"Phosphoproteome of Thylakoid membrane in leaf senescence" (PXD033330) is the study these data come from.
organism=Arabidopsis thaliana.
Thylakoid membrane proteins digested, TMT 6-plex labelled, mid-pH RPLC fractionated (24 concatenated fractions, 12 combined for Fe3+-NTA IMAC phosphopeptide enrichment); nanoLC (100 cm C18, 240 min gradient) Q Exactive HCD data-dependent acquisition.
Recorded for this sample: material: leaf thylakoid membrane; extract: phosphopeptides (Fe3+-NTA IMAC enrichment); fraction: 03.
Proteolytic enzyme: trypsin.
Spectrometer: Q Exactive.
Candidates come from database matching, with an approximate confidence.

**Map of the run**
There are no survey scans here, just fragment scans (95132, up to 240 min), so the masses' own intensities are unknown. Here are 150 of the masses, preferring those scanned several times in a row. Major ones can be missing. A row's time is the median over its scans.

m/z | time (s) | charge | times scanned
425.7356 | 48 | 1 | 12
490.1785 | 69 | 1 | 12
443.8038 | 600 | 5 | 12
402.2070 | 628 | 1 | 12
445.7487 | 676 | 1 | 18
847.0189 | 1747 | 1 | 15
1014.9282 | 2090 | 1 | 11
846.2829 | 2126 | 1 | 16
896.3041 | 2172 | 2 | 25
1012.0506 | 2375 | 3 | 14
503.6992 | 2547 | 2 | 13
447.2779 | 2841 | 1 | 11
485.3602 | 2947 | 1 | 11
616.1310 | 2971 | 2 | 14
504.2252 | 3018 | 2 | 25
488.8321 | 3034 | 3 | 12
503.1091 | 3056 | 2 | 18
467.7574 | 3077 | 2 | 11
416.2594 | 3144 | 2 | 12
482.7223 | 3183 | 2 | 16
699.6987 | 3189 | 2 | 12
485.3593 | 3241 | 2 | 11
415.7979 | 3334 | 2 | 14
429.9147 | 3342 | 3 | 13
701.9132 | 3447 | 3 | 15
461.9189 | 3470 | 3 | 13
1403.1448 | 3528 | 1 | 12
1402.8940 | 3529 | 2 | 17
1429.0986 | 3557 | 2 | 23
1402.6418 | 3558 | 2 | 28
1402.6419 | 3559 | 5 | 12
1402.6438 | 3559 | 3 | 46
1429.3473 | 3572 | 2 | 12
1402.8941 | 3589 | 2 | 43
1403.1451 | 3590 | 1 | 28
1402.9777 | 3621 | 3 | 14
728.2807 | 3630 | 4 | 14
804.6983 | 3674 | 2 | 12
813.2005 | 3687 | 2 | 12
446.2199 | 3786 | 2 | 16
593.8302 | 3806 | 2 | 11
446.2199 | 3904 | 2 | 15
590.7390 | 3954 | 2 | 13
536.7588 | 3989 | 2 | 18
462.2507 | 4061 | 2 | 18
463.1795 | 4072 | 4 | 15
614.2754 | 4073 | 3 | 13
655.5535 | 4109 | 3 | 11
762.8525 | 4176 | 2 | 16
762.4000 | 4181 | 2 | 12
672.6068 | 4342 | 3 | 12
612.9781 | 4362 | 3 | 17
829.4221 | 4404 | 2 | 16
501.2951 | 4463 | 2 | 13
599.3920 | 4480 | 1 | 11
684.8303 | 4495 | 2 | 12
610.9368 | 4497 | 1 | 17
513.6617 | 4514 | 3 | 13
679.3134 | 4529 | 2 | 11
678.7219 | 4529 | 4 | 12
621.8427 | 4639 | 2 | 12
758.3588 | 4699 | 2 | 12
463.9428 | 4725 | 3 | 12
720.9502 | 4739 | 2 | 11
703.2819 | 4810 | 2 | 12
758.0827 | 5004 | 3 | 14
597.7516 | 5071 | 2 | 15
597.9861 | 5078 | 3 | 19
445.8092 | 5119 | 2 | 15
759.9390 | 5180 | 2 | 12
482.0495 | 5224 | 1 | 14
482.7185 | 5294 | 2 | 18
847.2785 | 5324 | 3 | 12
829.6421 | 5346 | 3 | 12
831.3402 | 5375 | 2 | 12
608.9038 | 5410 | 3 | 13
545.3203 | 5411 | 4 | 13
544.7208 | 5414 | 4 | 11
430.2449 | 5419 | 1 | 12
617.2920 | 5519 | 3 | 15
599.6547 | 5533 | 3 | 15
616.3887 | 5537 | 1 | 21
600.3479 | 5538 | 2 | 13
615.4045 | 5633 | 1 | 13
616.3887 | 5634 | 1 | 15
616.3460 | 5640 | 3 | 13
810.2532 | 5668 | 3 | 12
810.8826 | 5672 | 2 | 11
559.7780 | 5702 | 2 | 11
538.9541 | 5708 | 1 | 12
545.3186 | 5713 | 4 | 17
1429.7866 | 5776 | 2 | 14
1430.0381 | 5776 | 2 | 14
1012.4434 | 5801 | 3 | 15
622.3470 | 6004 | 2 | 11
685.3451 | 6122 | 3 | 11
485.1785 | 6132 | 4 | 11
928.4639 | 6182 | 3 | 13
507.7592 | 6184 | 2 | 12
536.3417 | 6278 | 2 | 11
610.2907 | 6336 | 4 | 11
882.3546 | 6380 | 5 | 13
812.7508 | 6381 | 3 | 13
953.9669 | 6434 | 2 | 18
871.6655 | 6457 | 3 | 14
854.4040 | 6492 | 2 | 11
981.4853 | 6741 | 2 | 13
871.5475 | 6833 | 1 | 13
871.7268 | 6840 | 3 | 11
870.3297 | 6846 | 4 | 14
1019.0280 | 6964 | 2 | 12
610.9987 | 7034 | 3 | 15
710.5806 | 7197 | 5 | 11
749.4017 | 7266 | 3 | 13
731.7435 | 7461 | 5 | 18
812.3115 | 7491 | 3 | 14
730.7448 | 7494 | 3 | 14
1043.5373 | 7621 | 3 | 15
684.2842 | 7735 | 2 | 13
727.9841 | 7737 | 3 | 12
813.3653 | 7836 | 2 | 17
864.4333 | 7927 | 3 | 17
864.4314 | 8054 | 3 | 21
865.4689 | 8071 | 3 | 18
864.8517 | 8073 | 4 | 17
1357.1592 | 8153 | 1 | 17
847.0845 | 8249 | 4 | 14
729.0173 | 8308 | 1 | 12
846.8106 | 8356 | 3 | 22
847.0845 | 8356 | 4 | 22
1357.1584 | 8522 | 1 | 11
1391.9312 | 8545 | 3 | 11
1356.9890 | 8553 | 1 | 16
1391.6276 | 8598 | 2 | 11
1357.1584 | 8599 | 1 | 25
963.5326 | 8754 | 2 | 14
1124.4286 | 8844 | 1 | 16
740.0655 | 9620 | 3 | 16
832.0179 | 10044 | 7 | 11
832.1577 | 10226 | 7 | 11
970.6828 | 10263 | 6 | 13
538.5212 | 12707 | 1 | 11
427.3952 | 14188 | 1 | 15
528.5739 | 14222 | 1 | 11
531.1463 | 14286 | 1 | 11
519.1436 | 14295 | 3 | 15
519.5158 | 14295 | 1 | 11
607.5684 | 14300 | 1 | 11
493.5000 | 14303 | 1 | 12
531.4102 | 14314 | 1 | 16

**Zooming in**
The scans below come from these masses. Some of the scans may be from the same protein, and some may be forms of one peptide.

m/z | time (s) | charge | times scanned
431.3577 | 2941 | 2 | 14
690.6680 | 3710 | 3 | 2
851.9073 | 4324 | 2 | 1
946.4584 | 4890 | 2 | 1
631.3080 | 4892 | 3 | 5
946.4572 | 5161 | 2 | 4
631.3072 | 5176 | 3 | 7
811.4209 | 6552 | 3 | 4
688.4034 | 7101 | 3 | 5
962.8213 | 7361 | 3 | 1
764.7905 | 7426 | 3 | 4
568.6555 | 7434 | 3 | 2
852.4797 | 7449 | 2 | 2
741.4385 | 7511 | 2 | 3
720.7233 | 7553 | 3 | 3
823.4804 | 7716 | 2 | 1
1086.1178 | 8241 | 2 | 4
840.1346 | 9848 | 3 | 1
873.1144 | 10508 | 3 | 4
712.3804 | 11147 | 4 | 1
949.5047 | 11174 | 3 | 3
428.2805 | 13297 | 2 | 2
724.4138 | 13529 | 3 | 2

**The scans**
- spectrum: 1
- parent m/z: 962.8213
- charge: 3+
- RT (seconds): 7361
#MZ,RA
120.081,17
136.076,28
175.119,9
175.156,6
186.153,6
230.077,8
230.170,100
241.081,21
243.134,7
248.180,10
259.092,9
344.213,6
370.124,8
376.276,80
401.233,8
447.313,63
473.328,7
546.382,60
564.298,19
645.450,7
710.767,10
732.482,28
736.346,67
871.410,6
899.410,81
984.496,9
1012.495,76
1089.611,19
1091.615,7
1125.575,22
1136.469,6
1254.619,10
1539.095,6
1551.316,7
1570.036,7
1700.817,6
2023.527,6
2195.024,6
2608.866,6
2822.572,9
Best candidate: (+229.16)-NGYGDYLIEEEEGVNDQSVVAK(+229.16)
Confidence in the match: firm, 99%
Protein: Pyrophosphate-energized vacuolar membrane proton pump 1 (AVP1, P31414)
Peak labels: cleaved tag at 230.17, b6 at 899.41, y1 at 376.28, b7 at 1012.50, b5 at 736.35, y2 at 447.31, y3 at 546.38, y5 at 732.48, imm(Y) at 136.08, b8 at 1125.58, int. EE-H2O at 241.08, y8 at 1089.61, b3 at 564.30, b9 at 1254.62, a7 at 984.50, int. EE at 259.09, b2 at 401.23, int. ND at 230.08, y4 at 645.45, int. IE at 243.13, a6 at 871.41, b1 at 344.21

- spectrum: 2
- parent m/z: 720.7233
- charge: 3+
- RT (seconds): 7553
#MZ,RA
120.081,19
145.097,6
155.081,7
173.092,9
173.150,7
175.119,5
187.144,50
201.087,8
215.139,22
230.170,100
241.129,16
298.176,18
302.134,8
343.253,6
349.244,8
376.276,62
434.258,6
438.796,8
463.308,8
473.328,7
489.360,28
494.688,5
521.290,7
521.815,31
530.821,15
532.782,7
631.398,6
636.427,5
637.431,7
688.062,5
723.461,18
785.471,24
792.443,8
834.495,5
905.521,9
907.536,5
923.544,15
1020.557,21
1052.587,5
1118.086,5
Best candidate: (+229.16)-FGSLSALDTRPGS(+79.97)VSK(+229.16)
Confidence in the match: fair, 80%
Competing matches: (+229.16)-FGSLSALDTRPGSVS(+79.97)K(+229.16), speculative, 15%
These differ only in where the modification sits.
Protein: ATP-dependent helicase BRM (BRM, Q6EVK6)
Peak labels (best match): cleaved tag at 230.17, y1 at 376.28, y8-H3PO4²⁺ at 521.82, y6-H3PO4 at 785.47, b8 at 1020.56, imm(F) at 120.08, b7 at 905.52, y2 at 463.31, b6 at 792.44, a1 at 349.24, b3 at 521.29, y4-H3PO4 at 631.40, b2 at 434.26, p-H3PO4³⁺ at 688.06

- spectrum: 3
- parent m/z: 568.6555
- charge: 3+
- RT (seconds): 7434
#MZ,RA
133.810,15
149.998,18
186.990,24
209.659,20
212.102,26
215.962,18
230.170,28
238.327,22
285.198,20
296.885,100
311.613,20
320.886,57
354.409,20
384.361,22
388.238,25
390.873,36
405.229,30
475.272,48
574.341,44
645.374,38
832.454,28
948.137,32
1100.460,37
Best candidate: (+229.16)-ASSVAQVVTSLQER
Confidence in the match: good, 90%
Protein: ATP synthase subunit alpha, chloroplastic (atpA, P56757)
Peak labels: b3 at 475.27, b4 at 574.34, b5 at 645.37, cleaved tag at 230.17, y7 at 832.45, b2 at 388.24

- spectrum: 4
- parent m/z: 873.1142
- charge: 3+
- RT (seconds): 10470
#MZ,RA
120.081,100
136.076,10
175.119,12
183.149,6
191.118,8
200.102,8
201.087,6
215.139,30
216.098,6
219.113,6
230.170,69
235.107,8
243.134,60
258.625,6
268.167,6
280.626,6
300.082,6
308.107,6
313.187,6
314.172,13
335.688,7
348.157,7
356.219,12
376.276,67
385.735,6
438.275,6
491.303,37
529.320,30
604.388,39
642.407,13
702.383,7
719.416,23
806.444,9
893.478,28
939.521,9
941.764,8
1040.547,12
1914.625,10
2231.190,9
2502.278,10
Best candidate: LELAQFAELEAFSQFSSDLDK(+229.16)
Confidence in the match: firm, 99%
Protein: ATP synthase subunit alpha, chloroplastic (atpA, P56757)
Peak labels: imm(F) at 120.08, cleaved tag at 230.17, y1 at 376.28, b2 at 243.13, y3 at 604.39, y2 at 491.30, a2 at 215.14, y6 at 893.48, y4 at 719.42, int. ELA at 314.17, y7 at 1040.55, b3 at 356.22, y5 at 806.44, int. AQ at 200.10, int. FS at 235.11, int. FA-CO at 191.12, b6 at 702.38, int. FAE at 348.16, int. AE at 201.09, int. SQ at 216.10, int. FA at 219.11, int. LAQ at 313.19

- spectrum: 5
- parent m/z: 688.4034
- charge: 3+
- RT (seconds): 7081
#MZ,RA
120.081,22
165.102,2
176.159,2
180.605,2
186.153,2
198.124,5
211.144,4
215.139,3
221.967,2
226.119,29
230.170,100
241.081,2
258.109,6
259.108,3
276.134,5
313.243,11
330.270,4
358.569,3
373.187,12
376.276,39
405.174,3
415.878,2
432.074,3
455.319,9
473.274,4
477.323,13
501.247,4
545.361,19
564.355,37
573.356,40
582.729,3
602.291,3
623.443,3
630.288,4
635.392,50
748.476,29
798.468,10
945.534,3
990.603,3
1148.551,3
Best candidate: TNK(+229.16)PQFQEIIASTK(+229.16)
Confidence in the match: firm, 99%
Protein: ATP synthase subunit alpha, chloroplastic (atpA, P56757)
Peak labels: cleaved tag at 230.17, y4 at 635.39, b3 at 573.36, y1 at 376.28, y3 at 564.36, int. PQ at 226.12, y5 at 748.48, imm(F) at 120.08, a3 at 545.36, y2 at 477.32, int. PQF at 373.19, b5 at 798.47, int. K(+229.16)P at 455.32, int. QE at 258.11, int. PQ-CO at 198.12, int. QF at 276.13, int. PQFQE at 630.29, int. PQFQ at 501.25, b6²⁺ at 473.27, int. FQE at 405.17, y7 at 990.60, b6 at 945.53

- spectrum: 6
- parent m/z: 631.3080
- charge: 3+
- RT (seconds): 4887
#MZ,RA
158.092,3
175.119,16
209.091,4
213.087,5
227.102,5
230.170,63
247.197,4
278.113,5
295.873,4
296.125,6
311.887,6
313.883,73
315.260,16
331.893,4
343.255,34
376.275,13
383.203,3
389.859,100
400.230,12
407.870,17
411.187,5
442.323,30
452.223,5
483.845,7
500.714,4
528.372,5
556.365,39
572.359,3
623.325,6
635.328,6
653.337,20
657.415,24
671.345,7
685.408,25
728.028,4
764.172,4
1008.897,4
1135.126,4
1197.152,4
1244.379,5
Best candidate: (+229.16)-LVNEPET(+79.97)EPSSPQR
Confidence in the match: tentative, 60%
Competing matches: (+229.16)-LVNEPETEPSS(+79.97)PQR, speculative, 25%; (+229.16)-LVNEPETEPS(+79.97)SPQR, speculative, 10%
These differ only in where the modification sits.
Protein: ATP-dependent helicase BRM (BRM, Q6EVK6)
Peak labels (best match): cleaved tag at 230.17, b3 at 556.37, b1 at 343.26, b2 at 442.32, b4 at 685.41, a4 at 657.42, y6-H2O at 653.34, y1 at 175.12, a1 at 315.26, y3 at 400.23, y6 at 671.35, a3 at 528.37, y1-NH3 at 158.09, y3-NH3 at 383.20

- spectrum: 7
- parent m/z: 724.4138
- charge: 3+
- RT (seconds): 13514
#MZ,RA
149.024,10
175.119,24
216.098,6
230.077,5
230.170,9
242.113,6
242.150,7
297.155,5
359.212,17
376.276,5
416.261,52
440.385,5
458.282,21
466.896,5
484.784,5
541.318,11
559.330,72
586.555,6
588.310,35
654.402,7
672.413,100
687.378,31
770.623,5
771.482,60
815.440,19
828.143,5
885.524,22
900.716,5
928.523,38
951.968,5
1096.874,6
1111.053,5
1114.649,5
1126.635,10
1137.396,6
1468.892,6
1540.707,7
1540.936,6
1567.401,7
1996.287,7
Best candidate: (+229.16)-EVTIVNTGTVLQVGDGIAR
Confidence in the match: firm, 99%
Protein: ATP synthase subunit alpha, chloroplastic (atpA, P56757)
Peak labels: b4 at 672.41, b3 at 559.33, b5 at 771.48, y4 at 416.26, y9 at 928.52, y6 at 588.31, y7 at 687.38, y1 at 175.12, b6 at 885.52, b2 at 458.28, y8 at 815.44, b1 at 359.21, b3-H2O at 541.32, b9-H2O at 1126.64, cleaved tag at 230.17, b4-H2O at 654.40, int. LQ at 242.15, int. NT at 216.10, int. GDG at 230.08

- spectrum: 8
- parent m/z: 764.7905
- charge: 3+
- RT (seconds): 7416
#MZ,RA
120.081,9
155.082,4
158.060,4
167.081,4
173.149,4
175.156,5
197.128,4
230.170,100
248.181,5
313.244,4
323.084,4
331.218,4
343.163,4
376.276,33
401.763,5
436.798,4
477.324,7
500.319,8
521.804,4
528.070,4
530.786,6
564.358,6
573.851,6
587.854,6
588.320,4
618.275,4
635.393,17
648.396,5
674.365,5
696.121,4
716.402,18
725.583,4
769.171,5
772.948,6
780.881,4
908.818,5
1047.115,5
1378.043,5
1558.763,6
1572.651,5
Relative to scan 5, this peptide measures about 229.16 Da heavier. Shared peaks include that scan's y1, y2, y3 and y4. Shifted by that mass, divided by the ion's charge: that scan's b6²⁺ to 587.85.
Best candidate: (+229.16)-TNK(+229.16)PQFQEIIASTK(+229.16)
Confidence in the match: firm, 99%
Protein: ATP synthase subunit alpha, chloroplastic (atpA, P56757)
Peak labels: cleaved tag at 230.17, y1 at 376.28, b8²⁺ at 716.40, y4 at 635.39, imm(F) at 120.08, y2 at 477.32, y3 at 564.36, b6²⁺ at 587.85, b9²⁺ at 772.95, b3²⁺ at 401.76, b1 at 331.22

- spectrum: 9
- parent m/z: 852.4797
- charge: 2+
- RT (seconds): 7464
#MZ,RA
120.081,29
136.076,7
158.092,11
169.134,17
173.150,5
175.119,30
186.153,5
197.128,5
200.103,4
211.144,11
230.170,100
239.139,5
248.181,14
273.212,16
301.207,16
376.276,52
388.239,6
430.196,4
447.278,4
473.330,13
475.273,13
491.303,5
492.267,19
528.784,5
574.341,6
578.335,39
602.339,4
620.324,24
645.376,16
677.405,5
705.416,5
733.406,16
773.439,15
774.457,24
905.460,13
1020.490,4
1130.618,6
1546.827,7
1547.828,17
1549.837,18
The same neutral mass as scan 3, in a different charge state and at about the same time. Shared peaks include that scan's b2, b3, b4 and b5.
Best candidate: (+229.16)-ASSVAQVVTSLQER
Confidence in the match: firm, 99%
Protein: ATP synthase subunit alpha, chloroplastic (atpA, P56757)
Peak labels: cleaved tag at 230.17, y1 at 175.12, a1 at 273.21, b5 at 645.38, b1 at 301.21, b6 at 773.44, b3 at 475.27, y1-NH3 at 158.09, y10 at 1130.62, b4 at 574.34, b2 at 388.24, a3 at 447.28

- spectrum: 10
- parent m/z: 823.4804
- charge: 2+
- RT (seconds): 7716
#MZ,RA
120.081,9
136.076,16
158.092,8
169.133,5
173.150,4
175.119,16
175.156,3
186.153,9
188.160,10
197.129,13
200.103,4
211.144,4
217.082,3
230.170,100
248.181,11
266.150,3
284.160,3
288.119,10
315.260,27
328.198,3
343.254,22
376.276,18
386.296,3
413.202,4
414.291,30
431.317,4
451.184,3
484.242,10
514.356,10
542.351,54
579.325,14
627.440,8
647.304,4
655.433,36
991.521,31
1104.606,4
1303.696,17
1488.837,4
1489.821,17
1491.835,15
Best candidate: (+229.16)-IAQIPVSEAYLGR
Confidence in the match: firm, 99%
Protein: ATP synthase subunit alpha, chloroplastic (atpA, P56757)
Peak labels: cleaved tag at 230.17, b3 at 542.35, b4 at 655.43, y9 at 991.52, b2 at 414.29, a1 at 315.26, b1 at 343.25, y12 at 1303.70, imm(Y) at 136.08, y1 at 175.12, y5 at 579.33, int. PV at 197.13, int. PVSEA at 484.24, int. SEA at 288.12, a3 at 514.36, y1-NH3 at 158.09, a4 at 627.44, int. PV-CO at 169.13, int. PVSE at 413.20, y10 at 1104.61, int. IP at 211.14, int. AQ at 200.10, int. PVSEAY at 647.30, int. PVS at 284.16, y3-NH3 at 328.20, int. SEAY at 451.18, int. PVS-H2O at 266.15, int. SE at 217.08, a2 at 386.30

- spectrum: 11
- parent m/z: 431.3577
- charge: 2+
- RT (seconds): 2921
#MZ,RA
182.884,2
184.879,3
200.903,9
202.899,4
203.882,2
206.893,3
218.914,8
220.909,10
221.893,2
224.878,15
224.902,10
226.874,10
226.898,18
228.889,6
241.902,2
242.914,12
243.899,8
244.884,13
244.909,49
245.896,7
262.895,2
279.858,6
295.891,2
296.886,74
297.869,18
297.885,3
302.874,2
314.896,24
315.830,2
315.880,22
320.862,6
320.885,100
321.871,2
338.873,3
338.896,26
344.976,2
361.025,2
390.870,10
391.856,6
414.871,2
Best candidate: none found

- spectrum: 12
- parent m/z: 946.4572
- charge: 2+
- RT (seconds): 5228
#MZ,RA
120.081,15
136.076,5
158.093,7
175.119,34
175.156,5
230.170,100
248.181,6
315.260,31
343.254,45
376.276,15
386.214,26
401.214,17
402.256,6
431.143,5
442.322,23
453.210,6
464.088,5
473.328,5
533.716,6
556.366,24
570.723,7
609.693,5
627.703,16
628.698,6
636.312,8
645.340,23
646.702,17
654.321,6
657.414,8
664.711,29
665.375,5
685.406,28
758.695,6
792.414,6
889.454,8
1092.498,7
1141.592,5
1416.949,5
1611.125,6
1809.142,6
Best candidate: (+229.16)-LVNEPETEPSS(+79.97)PQR
Confidence in the match: tentative, 50%
Competing matches: (+229.16)-LVNEPETEPS(+79.97)SPQR, speculative, 30%; (+229.16)-LVNEPET(+79.97)EPSSPQR, speculative, 10%
These differ only in where the modification sits.
Protein: ATP-dependent helicase BRM (BRM, Q6EVK6)
Peak labels (best match): cleaved tag at 230.17, b1 at 343.25, y1 at 175.12, a1 at 315.26, b4 at 685.41, b3 at 556.37, b2 at 442.32, a4 at 657.41, y1-NH3 at 158.09, b8 at 1141.59

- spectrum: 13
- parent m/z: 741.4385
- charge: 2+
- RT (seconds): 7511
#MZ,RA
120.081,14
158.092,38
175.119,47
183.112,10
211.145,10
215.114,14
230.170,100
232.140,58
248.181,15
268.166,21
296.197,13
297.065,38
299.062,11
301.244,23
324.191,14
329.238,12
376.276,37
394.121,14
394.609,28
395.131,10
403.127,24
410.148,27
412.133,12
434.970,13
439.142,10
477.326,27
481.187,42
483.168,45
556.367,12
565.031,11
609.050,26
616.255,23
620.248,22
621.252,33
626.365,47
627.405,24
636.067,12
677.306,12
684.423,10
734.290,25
Best candidate: (+229.16)-VINALANPIDGR
Confidence in the match: fair, 70%
Competing matches: another sequence or form, speculative, 30%
Protein: ATP synthase subunit alpha, chloroplastic (atpA, P56757), if the peptide is right
Peak labels: cleaved tag at 230.17, y2 at 232.14, y1 at 175.12, y1-NH3 at 158.09, b4 at 627.41, a1 at 301.24, y2-NH3 at 215.11, b3 at 556.37, b1 at 329.24

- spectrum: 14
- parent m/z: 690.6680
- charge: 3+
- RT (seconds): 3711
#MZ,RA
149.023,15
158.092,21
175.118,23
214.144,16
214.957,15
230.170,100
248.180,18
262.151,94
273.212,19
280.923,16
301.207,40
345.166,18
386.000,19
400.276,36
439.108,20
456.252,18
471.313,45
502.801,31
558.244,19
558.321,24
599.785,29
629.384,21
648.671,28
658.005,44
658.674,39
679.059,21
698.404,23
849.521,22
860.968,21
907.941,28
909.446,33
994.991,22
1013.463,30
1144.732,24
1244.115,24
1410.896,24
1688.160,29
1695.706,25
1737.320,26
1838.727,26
Best candidate: (+229.16)-AVAASSSRPSSAGGPS(+79.97)ESR
Confidence in the match: speculative, 35%
Competing matches: (+229.16)-AVAASSSRPSS(+79.97)AGGPSESR, speculative, 30%; (+229.16)-AVAASSSRPS(+79.97)SAGGPSESR, speculative, 15%; another sequence or form, speculative, 20%
These differ only in where the modification sits.
Protein: Casein kinase 1-like protein 7 (CKL7, Q9FFH8), if the peptide is right
Peak labels (best match): cleaved tag at 230.17, y2 at 262.15, b3 at 471.31, p-H3PO4³⁺ at 658.01, b1 at 301.21, b2 at 400.28, y11-H3PO4 at 1013.46, y1 at 175.12, b6-H2O at 698.40, b5 at 629.38, y1-NH3 at 158.09, a1 at 273.21

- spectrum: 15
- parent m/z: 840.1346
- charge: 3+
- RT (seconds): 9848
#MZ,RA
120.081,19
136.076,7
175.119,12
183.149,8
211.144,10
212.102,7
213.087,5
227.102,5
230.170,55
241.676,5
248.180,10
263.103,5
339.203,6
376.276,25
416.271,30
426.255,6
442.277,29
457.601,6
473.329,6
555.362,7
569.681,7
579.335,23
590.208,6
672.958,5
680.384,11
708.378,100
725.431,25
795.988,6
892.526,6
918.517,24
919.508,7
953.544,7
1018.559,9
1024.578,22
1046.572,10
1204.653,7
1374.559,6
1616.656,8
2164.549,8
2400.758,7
Best candidate: (+229.16)-SVYEPLQTGLIAIDSM(+15.99)IPIGR
Confidence in the match: good, 90%
Protein: ATP synthase subunit alpha, chloroplastic (atpA, P56757)
Peak labels: b4 at 708.38, cleaved tag at 230.17, b2 at 416.27, y4 at 442.28, y7-CH4SO at 725.43, b6 at 918.52, b3 at 579.34, y10-CH4SO at 1024.58, y1 at 175.12, a4 at 680.38, b7 at 1046.57, int. PL at 211.14, int. PL-CO at 183.15, y5 at 555.36, b9 at 1204.65, imm(Y) at 136.08, y9-CH4SO at 953.54, int. PLQ at 339.20, int. EP at 227.10

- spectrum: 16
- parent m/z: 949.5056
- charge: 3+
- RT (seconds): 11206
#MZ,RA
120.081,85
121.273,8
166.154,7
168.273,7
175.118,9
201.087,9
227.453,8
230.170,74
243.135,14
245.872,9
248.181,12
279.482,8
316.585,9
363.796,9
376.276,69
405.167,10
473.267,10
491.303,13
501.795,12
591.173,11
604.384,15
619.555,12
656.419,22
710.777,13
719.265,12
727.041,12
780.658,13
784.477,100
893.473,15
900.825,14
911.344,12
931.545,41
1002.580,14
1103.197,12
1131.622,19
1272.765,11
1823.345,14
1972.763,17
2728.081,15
Relative to scan 4, this peptide measures about 229.17 Da heavier. Recurring here: that scan's y1, y2, y3 and y6. Shifted by that mass: that scan's b6 to 931.55.
Best candidate: (+229.16)-LELAQFAELEAFSQFSSDLDK(+229.16)
Confidence in the match: good, 90%
Protein: ATP synthase subunit alpha, chloroplastic (atpA, P56757)
Peak labels: b5 at 784.48, imm(F) at 120.08, cleaved tag at 230.17, y1 at 376.28, b6 at 931.55, b4 at 656.42, b8 at 1131.62, y3 at 604.38, y6 at 893.47, b7 at 1002.58, int. EL at 243.14, y2 at 491.30, int. AE at 201.09

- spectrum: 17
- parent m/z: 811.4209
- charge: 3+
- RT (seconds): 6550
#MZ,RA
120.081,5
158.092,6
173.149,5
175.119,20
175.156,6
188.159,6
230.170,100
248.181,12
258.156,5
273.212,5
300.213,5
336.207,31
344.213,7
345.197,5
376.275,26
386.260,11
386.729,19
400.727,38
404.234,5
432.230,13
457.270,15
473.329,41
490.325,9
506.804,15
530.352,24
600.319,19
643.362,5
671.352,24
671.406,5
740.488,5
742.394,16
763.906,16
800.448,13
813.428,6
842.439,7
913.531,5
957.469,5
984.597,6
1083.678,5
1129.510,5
Best candidate: (+229.16)-GRLDEIVVQGDDVQVEEM(+15.99)R
Confidence in the match: good, 90%
Protein: Protein COFACTOR ASSEMBLY OF COMPLEX C SUBUNIT B CCB1, chloroplastic (CCB1, Q9LSE4)
Peak labels: cleaved tag at 230.17, b5²⁺ at 400.73, b4²⁺ at 336.21, y1 at 175.12, b12²⁺ at 763.91, b6²⁺ at 457.27, b7²⁺ at 506.80, b5 at 800.45, y7-CH4SO at 842.44, y1-NH3 at 158.09, b6 at 913.53, b4 at 671.41, y2-CH4SO at 258.16, y10-CH4SO at 1129.51, y8-CH4SO at 957.47
Likely also present: (+229.16)-DSPAAAAAPDGATATK(+229.16)PK(+229.16)PPPIGPK(+229.16) (4+), giving y1 at 376.28, b2 at 432.23, y2 at 473.33, y3 at 530.35, b4 at 600.32, y5 at 740.49, b6 at 742.39, b7 at 813.43

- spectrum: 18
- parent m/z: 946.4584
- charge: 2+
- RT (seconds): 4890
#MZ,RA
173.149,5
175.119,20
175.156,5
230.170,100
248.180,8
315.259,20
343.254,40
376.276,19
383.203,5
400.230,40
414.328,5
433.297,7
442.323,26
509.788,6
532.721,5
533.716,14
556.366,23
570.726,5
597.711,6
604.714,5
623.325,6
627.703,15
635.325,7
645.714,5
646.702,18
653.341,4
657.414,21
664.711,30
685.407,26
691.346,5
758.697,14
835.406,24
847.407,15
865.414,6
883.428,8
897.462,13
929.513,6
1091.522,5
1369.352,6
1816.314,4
Best candidate: (+229.16)-LVNEPETEPSS(+79.97)PQR
Confidence in the match: good, 85%
Competing matches: (+229.16)-LVNEPETEPS(+79.97)SPQR, speculative, 10%
These differ only in where the modification sits.
Protein: ATP-dependent helicase BRM (BRM, Q6EVK6)
Peak labels (best match): cleaved tag at 230.17, y3 at 400.23, b1 at 343.25, b4 at 685.41, b2 at 442.32, b3 at 556.37, a4 at 657.41, y1 at 175.12, a1 at 315.26, p-H3PO4²⁺ at 897.46, y8-H3PO4 at 883.43, y3-NH3 at 383.20, a2 at 414.33, y6-H3PO4 at 653.34

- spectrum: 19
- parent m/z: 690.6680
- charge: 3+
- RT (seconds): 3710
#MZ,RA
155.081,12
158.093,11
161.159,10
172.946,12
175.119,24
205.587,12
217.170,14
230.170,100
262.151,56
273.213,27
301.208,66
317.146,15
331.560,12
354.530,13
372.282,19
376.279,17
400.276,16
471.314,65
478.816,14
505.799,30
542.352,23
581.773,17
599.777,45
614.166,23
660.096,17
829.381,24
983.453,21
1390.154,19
Best candidate: (+229.16)-AVAASSSRPSSAGGPS(+79.97)ESR
Confidence in the match: tentative, 55%
Competing matches: (+229.16)-AVAASSSRPSS(+79.97)AGGPSESR, speculative, 20%; (+229.16)-AVAASSSRPSSAGGPSES(+79.97)R, speculative, 5%; another sequence or form, speculative, 20%
These differ only in where the modification sits.
Protein: Casein kinase 1-like protein 7 (CKL7, Q9FFH8), if the peptide is right
Peak labels (best match): cleaved tag at 230.17, b1 at 301.21, b3 at 471.31, y2 at 262.15, a1 at 273.21, y1 at 175.12, y9-H3PO4 at 829.38, b4 at 542.35, a2 at 372.28, b2 at 400.28, int. AASS at 317.15, int. GP at 155.08, y1-NH3 at 158.09

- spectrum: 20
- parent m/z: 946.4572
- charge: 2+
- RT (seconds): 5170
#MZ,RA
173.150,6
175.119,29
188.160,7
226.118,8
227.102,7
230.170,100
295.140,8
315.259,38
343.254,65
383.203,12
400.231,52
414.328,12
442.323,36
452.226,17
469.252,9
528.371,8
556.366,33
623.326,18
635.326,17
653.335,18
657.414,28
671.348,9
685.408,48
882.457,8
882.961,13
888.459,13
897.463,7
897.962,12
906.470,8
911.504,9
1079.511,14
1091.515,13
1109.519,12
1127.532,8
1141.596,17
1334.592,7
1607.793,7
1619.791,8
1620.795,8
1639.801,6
Same precursor as scan 18, but 5 min later. The peaks in common include scan 18's b1, b2, b3, b4, y1 and y3.
Best candidate: (+229.16)-LVNEPETEPSS(+79.97)PQR
Confidence in the match: good, 95%
Protein: ATP-dependent helicase BRM (BRM, Q6EVK6)
Peak labels: cleaved tag at 230.17, b1 at 343.25, y3 at 400.23, b4 at 685.41, a1 at 315.26, b2 at 442.32, b3 at 556.37, y1 at 175.12, a4 at 657.41, y6-H3PO4 at 653.34, b8 at 1141.60, p-H3PO4²⁺ 13C at 897.96, a2 at 414.33, y10-H3PO4 at 1109.52, y3-NH3 at 383.20, y4-H3PO4 at 469.25, b6 at 911.50, a3 at 528.37, int. PQ at 226.12, int. EP at 227.10, p-H3PO4²⁺ at 897.46

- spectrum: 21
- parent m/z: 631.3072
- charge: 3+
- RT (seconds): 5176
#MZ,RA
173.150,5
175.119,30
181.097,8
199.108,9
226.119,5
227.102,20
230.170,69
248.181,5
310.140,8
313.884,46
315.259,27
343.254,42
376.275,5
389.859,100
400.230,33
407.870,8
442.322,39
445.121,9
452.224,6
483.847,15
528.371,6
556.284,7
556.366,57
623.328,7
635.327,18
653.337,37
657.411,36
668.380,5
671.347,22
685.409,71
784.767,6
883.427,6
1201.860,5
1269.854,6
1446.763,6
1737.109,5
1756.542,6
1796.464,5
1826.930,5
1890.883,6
The same neutral mass as scan 20, in a different charge state and at about the same time. A modification may sit on another residue here, which would move the fragments between the two sites. The peaks in common include scan 20's b1, b2, b3, b4, y1 and y3.
Best candidate: (+229.16)-LVNEPET(+79.97)EPSSPQR
Confidence in the match: fair, 65%
Competing matches: (+229.16)-LVNEPETEPSS(+79.97)PQR, speculative, 25%; (+229.16)-LVNEPETEPS(+79.97)SPQR, speculative, 10%
These differ only in where the modification sits.
Protein: ATP-dependent helicase BRM (BRM, Q6EVK6)
Peak labels (best match): b4 at 685.41, cleaved tag at 230.17, b3 at 556.37, b1 at 343.25, b2 at 442.32, y6-H2O at 653.34, a4 at 657.41, y3 at 400.23, y1 at 175.12, a1 at 315.26, y6 at 671.35, int. EP at 227.10, int. EP-CO at 199.11, y5-H2O at 556.28, y8-H3PO4 at 883.43, a3 at 528.37, b4-NH3 at 668.38, int. PQ at 226.12

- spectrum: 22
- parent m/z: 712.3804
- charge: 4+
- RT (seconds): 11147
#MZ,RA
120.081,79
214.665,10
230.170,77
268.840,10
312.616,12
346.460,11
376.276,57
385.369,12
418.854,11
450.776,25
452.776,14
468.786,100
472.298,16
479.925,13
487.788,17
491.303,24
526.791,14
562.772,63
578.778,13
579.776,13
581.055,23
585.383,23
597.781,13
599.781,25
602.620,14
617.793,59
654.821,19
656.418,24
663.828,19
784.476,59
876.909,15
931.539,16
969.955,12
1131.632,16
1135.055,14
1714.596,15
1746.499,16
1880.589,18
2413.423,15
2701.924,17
Same neutral mass as scan 16, at another charge. Shared peaks include that scan's b4, b5, b6, b8, y1 and y2.
Best candidate: (+229.16)-LELAQFAELEAFSQFSSDLDK(+229.16)
Confidence in the match: good, 90%
Protein: ATP synthase subunit alpha, chloroplastic (atpA, P56757)
Peak labels: imm(F) at 120.08, cleaved tag at 230.17, b5 at 784.48, y1 at 376.28, b4 at 656.42, y2 at 491.30, b3 at 585.38, b2 at 472.30, b8 at 1131.63, b6 at 931.54

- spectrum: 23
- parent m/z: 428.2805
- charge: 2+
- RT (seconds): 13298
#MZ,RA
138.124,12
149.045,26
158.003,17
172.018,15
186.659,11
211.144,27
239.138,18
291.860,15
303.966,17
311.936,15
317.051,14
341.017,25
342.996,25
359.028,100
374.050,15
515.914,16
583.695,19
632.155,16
Best candidate: unidentified

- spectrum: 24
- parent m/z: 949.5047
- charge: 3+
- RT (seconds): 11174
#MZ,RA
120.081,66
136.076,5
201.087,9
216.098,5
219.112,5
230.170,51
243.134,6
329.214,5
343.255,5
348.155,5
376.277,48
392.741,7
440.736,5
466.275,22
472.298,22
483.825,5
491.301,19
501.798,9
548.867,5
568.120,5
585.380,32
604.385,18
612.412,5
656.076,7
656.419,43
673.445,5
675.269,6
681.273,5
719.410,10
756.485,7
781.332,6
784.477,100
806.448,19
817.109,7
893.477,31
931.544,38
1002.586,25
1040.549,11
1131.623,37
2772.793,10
Same neutral mass as scan 22, in a different charge state and at about the same time. Recurring here: scan 22's b2, b3, b4, b5, b6, b8, y1 and y2.
Best candidate: (+229.16)-LELAQFAELEAFSQFSSDLDK(+229.16)
Confidence in the match: firm, 99%
Protein: ATP synthase subunit alpha, chloroplastic (atpA, P56757)
Peak labels: b5 at 784.48, imm(F) at 120.08, cleaved tag at 230.17, y1 at 376.28, b4 at 656.42, b6 at 931.54, b8 at 1131.62, b3 at 585.38, y6 at 893.48, b7 at 1002.59, b2 at 472.30, y5 at 806.45, y2 at 491.30, y3 at 604.39, y7 at 1040.55, y4 at 719.41, int. AE at 201.09, a5 at 756.49, int. EL at 243.13, b1 at 343.26, int. FAE at 348.16, int. SQ at 216.10, int. FA at 219.11

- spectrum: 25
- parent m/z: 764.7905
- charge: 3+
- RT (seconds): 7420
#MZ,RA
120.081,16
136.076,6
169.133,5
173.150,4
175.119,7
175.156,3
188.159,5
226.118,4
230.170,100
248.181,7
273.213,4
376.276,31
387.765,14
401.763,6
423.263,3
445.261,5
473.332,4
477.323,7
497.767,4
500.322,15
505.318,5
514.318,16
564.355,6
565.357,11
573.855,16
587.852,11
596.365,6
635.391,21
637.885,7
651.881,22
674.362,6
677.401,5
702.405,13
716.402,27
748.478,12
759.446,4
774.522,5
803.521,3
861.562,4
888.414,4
The same precursor as scan 8 and at about the same time. The peaks in common include that scan's b3²⁺, b6²⁺, b8²⁺, y1, y2, y3 and y4.
Best candidate: (+229.16)-TNK(+229.16)PQFQEIIASTK(+229.16)
Confidence in the match: firm, 99%
Protein: ATP synthase subunit alpha, chloroplastic (atpA, P56757)
Peak labels: cleaved tag at 230.17, y1 at 376.28, b8²⁺ at 716.40, b7²⁺ at 651.88, y4 at 635.39, b5²⁺ at 514.32, imm(F) at 120.08, y5 at 748.48, b6²⁺ at 587.85, y2 at 477.32, b3²⁺ at 401.76, y3 at 564.36, a3 at 774.52, b5-H2O²⁺ at 505.32, b2 at 445.26, y6 at 861.56, int. PQ at 226.12

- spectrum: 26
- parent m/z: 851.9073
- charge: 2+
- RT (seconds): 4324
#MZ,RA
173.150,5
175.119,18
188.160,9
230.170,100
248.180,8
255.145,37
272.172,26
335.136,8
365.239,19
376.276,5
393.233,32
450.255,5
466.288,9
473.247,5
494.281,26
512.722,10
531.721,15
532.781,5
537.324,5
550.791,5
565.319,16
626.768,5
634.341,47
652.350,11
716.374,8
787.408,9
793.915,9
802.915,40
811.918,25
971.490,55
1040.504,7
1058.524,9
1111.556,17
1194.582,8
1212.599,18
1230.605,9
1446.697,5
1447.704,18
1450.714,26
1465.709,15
Best candidate: (+229.16)-YTAS(+79.97)PSAGVSSNPR
Confidence in the match: good, 95%
Protein: Alcohol dehydrogenase transcription factor Myb/SANT-like family protein (At2g44730, O80512)
Peak labels: cleaved tag at 230.17, y10 at 971.49, b4-H3PO4 at 634.34, p-H3PO4²⁺ at 802.92, y2-NH3 at 255.15, b1 at 393.23, b2 at 494.28, y2 at 272.17, a1 at 365.24, y1 at 175.12, y13-H3PO4 at 1212.60, y12-H3PO4 at 1111.56, b3 at 565.32, y8 at 787.41, a2 at 466.29, y7 at 716.37, y11-H3PO4 at 1040.50, a3 at 537.32, y4 at 473.25

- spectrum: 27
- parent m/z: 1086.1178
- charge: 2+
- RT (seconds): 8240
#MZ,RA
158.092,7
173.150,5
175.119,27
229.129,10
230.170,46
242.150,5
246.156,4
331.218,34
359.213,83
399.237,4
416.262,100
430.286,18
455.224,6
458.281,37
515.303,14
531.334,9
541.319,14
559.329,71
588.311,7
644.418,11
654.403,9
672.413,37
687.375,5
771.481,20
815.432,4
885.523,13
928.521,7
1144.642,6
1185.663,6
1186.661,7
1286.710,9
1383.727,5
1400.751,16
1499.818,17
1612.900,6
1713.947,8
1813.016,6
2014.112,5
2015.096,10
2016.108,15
Same neutral mass as scan 7, in a different charge state, but 88 min earlier. The peaks in common include scan 7's b5, b6, y1, y4, y6, y7, y8 and y9.
Best candidate: (+229.16)-EVTIVNTGTVLQVGDGIAR
Confidence in the match: firm, 99%
Protein: ATP synthase subunit alpha, chloroplastic (atpA, P56757)
Peak labels: y4 at 416.26, b1 at 359.21, b3 at 559.33, cleaved tag at 230.17, b4 at 672.41, b2 at 458.28, a1 at 331.22, y1 at 175.12, b5 at 771.48, a2 at 430.29, y15 at 1499.82, y14 at 1400.75, b3-H2O at 541.32, b6 at 885.52, a4 at 644.42, y2-NH3 at 229.13, b4-H2O at 654.40, a3 at 531.33, y13 at 1286.71, y17 at 1713.95, y1-NH3 at 158.09, y9 at 928.52, y12 13C at 1186.66, y6 at 588.31, y16 at 1612.90, b9 at 1144.64, y12 at 1185.66, y14-NH3 at 1383.73, y7 at 687.38, int. LQ at 242.15, y2 at 246.16, y4-NH3 at 399.24, y8 at 815.43

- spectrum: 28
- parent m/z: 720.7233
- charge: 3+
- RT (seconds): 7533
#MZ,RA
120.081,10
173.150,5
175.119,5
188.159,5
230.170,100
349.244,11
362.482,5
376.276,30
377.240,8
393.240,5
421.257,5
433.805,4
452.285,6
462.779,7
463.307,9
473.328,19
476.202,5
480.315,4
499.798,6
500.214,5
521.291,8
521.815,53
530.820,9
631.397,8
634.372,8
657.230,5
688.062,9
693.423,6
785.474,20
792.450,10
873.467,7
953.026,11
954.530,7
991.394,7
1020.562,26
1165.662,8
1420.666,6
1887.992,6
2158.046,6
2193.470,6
Best candidate: (+229.16)-FGSLSALDTRPGS(+79.97)VSK(+229.16)
Confidence in the match: good, 90%
Competing matches: (+229.16)-FGSLSALDTRPGSVS(+79.97)K(+229.16), speculative, 5%
These differ only in where the modification sits.
Protein: ATP-dependent helicase BRM (BRM, Q6EVK6)
Peak labels (best match): cleaved tag at 230.17, y8-H3PO4²⁺ at 521.82, y1 at 376.28, b8 at 1020.56, y6-H3PO4 at 785.47, a1 at 349.24, b6 at 792.45, imm(F) at 120.08, y2 at 463.31, p-H3PO4³⁺ at 688.06, b3 at 521.29, b4 at 634.37, y4-H3PO4 at 631.40, b1 at 377.24, y6-H3PO4²⁺ at 393.24

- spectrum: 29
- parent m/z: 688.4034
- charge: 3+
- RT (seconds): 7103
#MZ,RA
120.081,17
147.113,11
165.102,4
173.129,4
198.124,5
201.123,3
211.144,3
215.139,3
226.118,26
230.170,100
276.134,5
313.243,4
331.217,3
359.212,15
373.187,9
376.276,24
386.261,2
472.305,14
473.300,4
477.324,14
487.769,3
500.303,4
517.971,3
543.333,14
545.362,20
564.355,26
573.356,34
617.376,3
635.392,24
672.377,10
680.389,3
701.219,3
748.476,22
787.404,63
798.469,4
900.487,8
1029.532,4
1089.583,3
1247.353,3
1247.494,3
The same precursor as scan 5 and at about the same time. The peaks in common include that scan's b3, b5, y1, y2, y3, y4 and y5.
Best candidate: TNK(+229.16)PQFQEIIASTK(+229.16)
Confidence in the match: firm, 99%
Protein: ATP synthase subunit alpha, chloroplastic (atpA, P56757)
Peak labels: cleaved tag at 230.17, b3 at 573.36, y3 at 564.36, y1 at 376.28, y4 at 635.39, y5 at 748.48, a3 at 545.36, imm(F) at 120.08, y2 at 477.32, int. PQF at 373.19, b5 at 798.47, y4-H2O at 617.38

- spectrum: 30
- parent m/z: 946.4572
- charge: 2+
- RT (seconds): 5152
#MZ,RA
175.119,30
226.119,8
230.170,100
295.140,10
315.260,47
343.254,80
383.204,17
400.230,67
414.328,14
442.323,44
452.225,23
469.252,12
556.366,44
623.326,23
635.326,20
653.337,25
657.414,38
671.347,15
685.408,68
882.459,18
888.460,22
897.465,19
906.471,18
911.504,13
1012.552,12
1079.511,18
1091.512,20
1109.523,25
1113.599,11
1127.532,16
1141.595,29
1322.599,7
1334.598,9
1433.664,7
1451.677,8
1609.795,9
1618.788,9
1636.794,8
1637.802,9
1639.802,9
The same precursor as scan 20 and at about the same time. Shared peaks include that scan's b1, b2, b3, b4, b6, b8, y1 and y3.
Best candidate: (+229.16)-LVNEPETEPSS(+79.97)PQR
Confidence in the match: good, 95%
Protein: ATP-dependent helicase BRM (BRM, Q6EVK6)
Peak labels: cleaved tag at 230.17, b1 at 343.25, b4 at 685.41, y3 at 400.23, a1 at 315.26, b2 at 442.32, b3 at 556.37, a4 at 657.41, y1 at 175.12, b8 at 1141.60, y6-H3PO4 at 653.34, y10-H3PO4 at 1109.52, p-H3PO4²⁺ at 897.47, y3-NH3 at 383.20, a2 at 414.33, b6 at 911.50, y4-H3PO4 at 469.25, b7 at 1012.55, a8 at 1113.60, int. PQ at 226.12, y13-H3PO4 at 1451.68

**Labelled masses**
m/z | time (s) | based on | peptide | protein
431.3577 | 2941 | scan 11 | unlabelled | -
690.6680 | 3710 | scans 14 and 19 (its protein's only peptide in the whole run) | (+229.16)-AVAASSSRPSSAGGPS(+79.97)ESR (uncertain) | CKL7, if the peptide is right (rests on one peptide)
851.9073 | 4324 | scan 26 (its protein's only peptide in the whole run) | (+229.16)-YTAS(+79.97)PSAGVSSNPR | Alcohol dehydrogenase transcription factor Myb/SANT-like family protein (O80512) (rests on one peptide)
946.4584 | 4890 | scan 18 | (+229.16)-LVNEPETEPSS(+79.97)PQR (site uncertain) | BRM
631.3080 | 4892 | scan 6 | (+229.16)-LVNEPET(+79.97)EPSSPQR (site uncertain) | BRM
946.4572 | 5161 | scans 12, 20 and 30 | (+229.16)-LVNEPETEPSS(+79.97)PQR | BRM
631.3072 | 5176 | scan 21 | (+229.16)-LVNEPET(+79.97)EPSSPQR (site uncertain) | BRM
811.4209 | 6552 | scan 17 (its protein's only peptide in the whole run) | (+229.16)-GRLDEIVVQGDDVQVEEM(+15.99)R | CCB1 (rests on one peptide)
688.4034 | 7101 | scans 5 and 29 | TNK(+229.16)PQFQEIIASTK(+229.16) | atpA
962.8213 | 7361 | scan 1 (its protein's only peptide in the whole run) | (+229.16)-NGYGDYLIEEEEGVNDQSVVAK(+229.16) | AVP1 (rests on one peptide)
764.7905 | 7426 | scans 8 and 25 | (+229.16)-TNK(+229.16)PQFQEIIASTK(+229.16) | atpA
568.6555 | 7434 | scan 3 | (+229.16)-ASSVAQVVTSLQER | atpA
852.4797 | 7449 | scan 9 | (+229.16)-ASSVAQVVTSLQER | atpA
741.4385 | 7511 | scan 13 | (+229.16)-VINALANPIDGR (uncertain) | atpA, if the peptide is right
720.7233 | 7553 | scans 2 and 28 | (+229.16)-FGSLSALDTRPGS(+79.97)VSK(+229.16) (site uncertain) | BRM
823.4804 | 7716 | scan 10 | (+229.16)-IAQIPVSEAYLGR | atpA
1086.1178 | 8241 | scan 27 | (+229.16)-EVTIVNTGTVLQVGDGIAR | atpA
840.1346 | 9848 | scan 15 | (+229.16)-SVYEPLQTGLIAIDSM(+15.99)IPIGR | atpA
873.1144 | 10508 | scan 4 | LELAQFAELEAFSQFSSDLDK(+229.16) | atpA
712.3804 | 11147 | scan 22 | (+229.16)-LELAQFAELEAFSQFSSDLDK(+229.16) | atpA
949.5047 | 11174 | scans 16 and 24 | (+229.16)-LELAQFAELEAFSQFSSDLDK(+229.16) | atpA
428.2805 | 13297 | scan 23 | unlabelled | -
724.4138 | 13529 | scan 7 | (+229.16)-EVTIVNTGTVLQVGDGIAR | atpA

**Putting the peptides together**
- Scans 2, 6, 12, 18, 20, 21, 28 and 30: 2 peptides of ATP-dependent helicase BRM (BRM, Q6EVK6). These scans cover residues 1722-1737 and 2046-2059 of its 2193 residues.
- Scans 3, 4, 5, 7, 8, 9, 10, 15, 16, 22, 24, 25, 27 and 29: 6 peptides of ATP synthase subunit alpha, chloroplastic (atpA, P56757). These scans cover residues 23-41, 95-107, 142-162, 203-216, 385-405 and 467-480 of its 507 residues. Scan 13 may belong here too.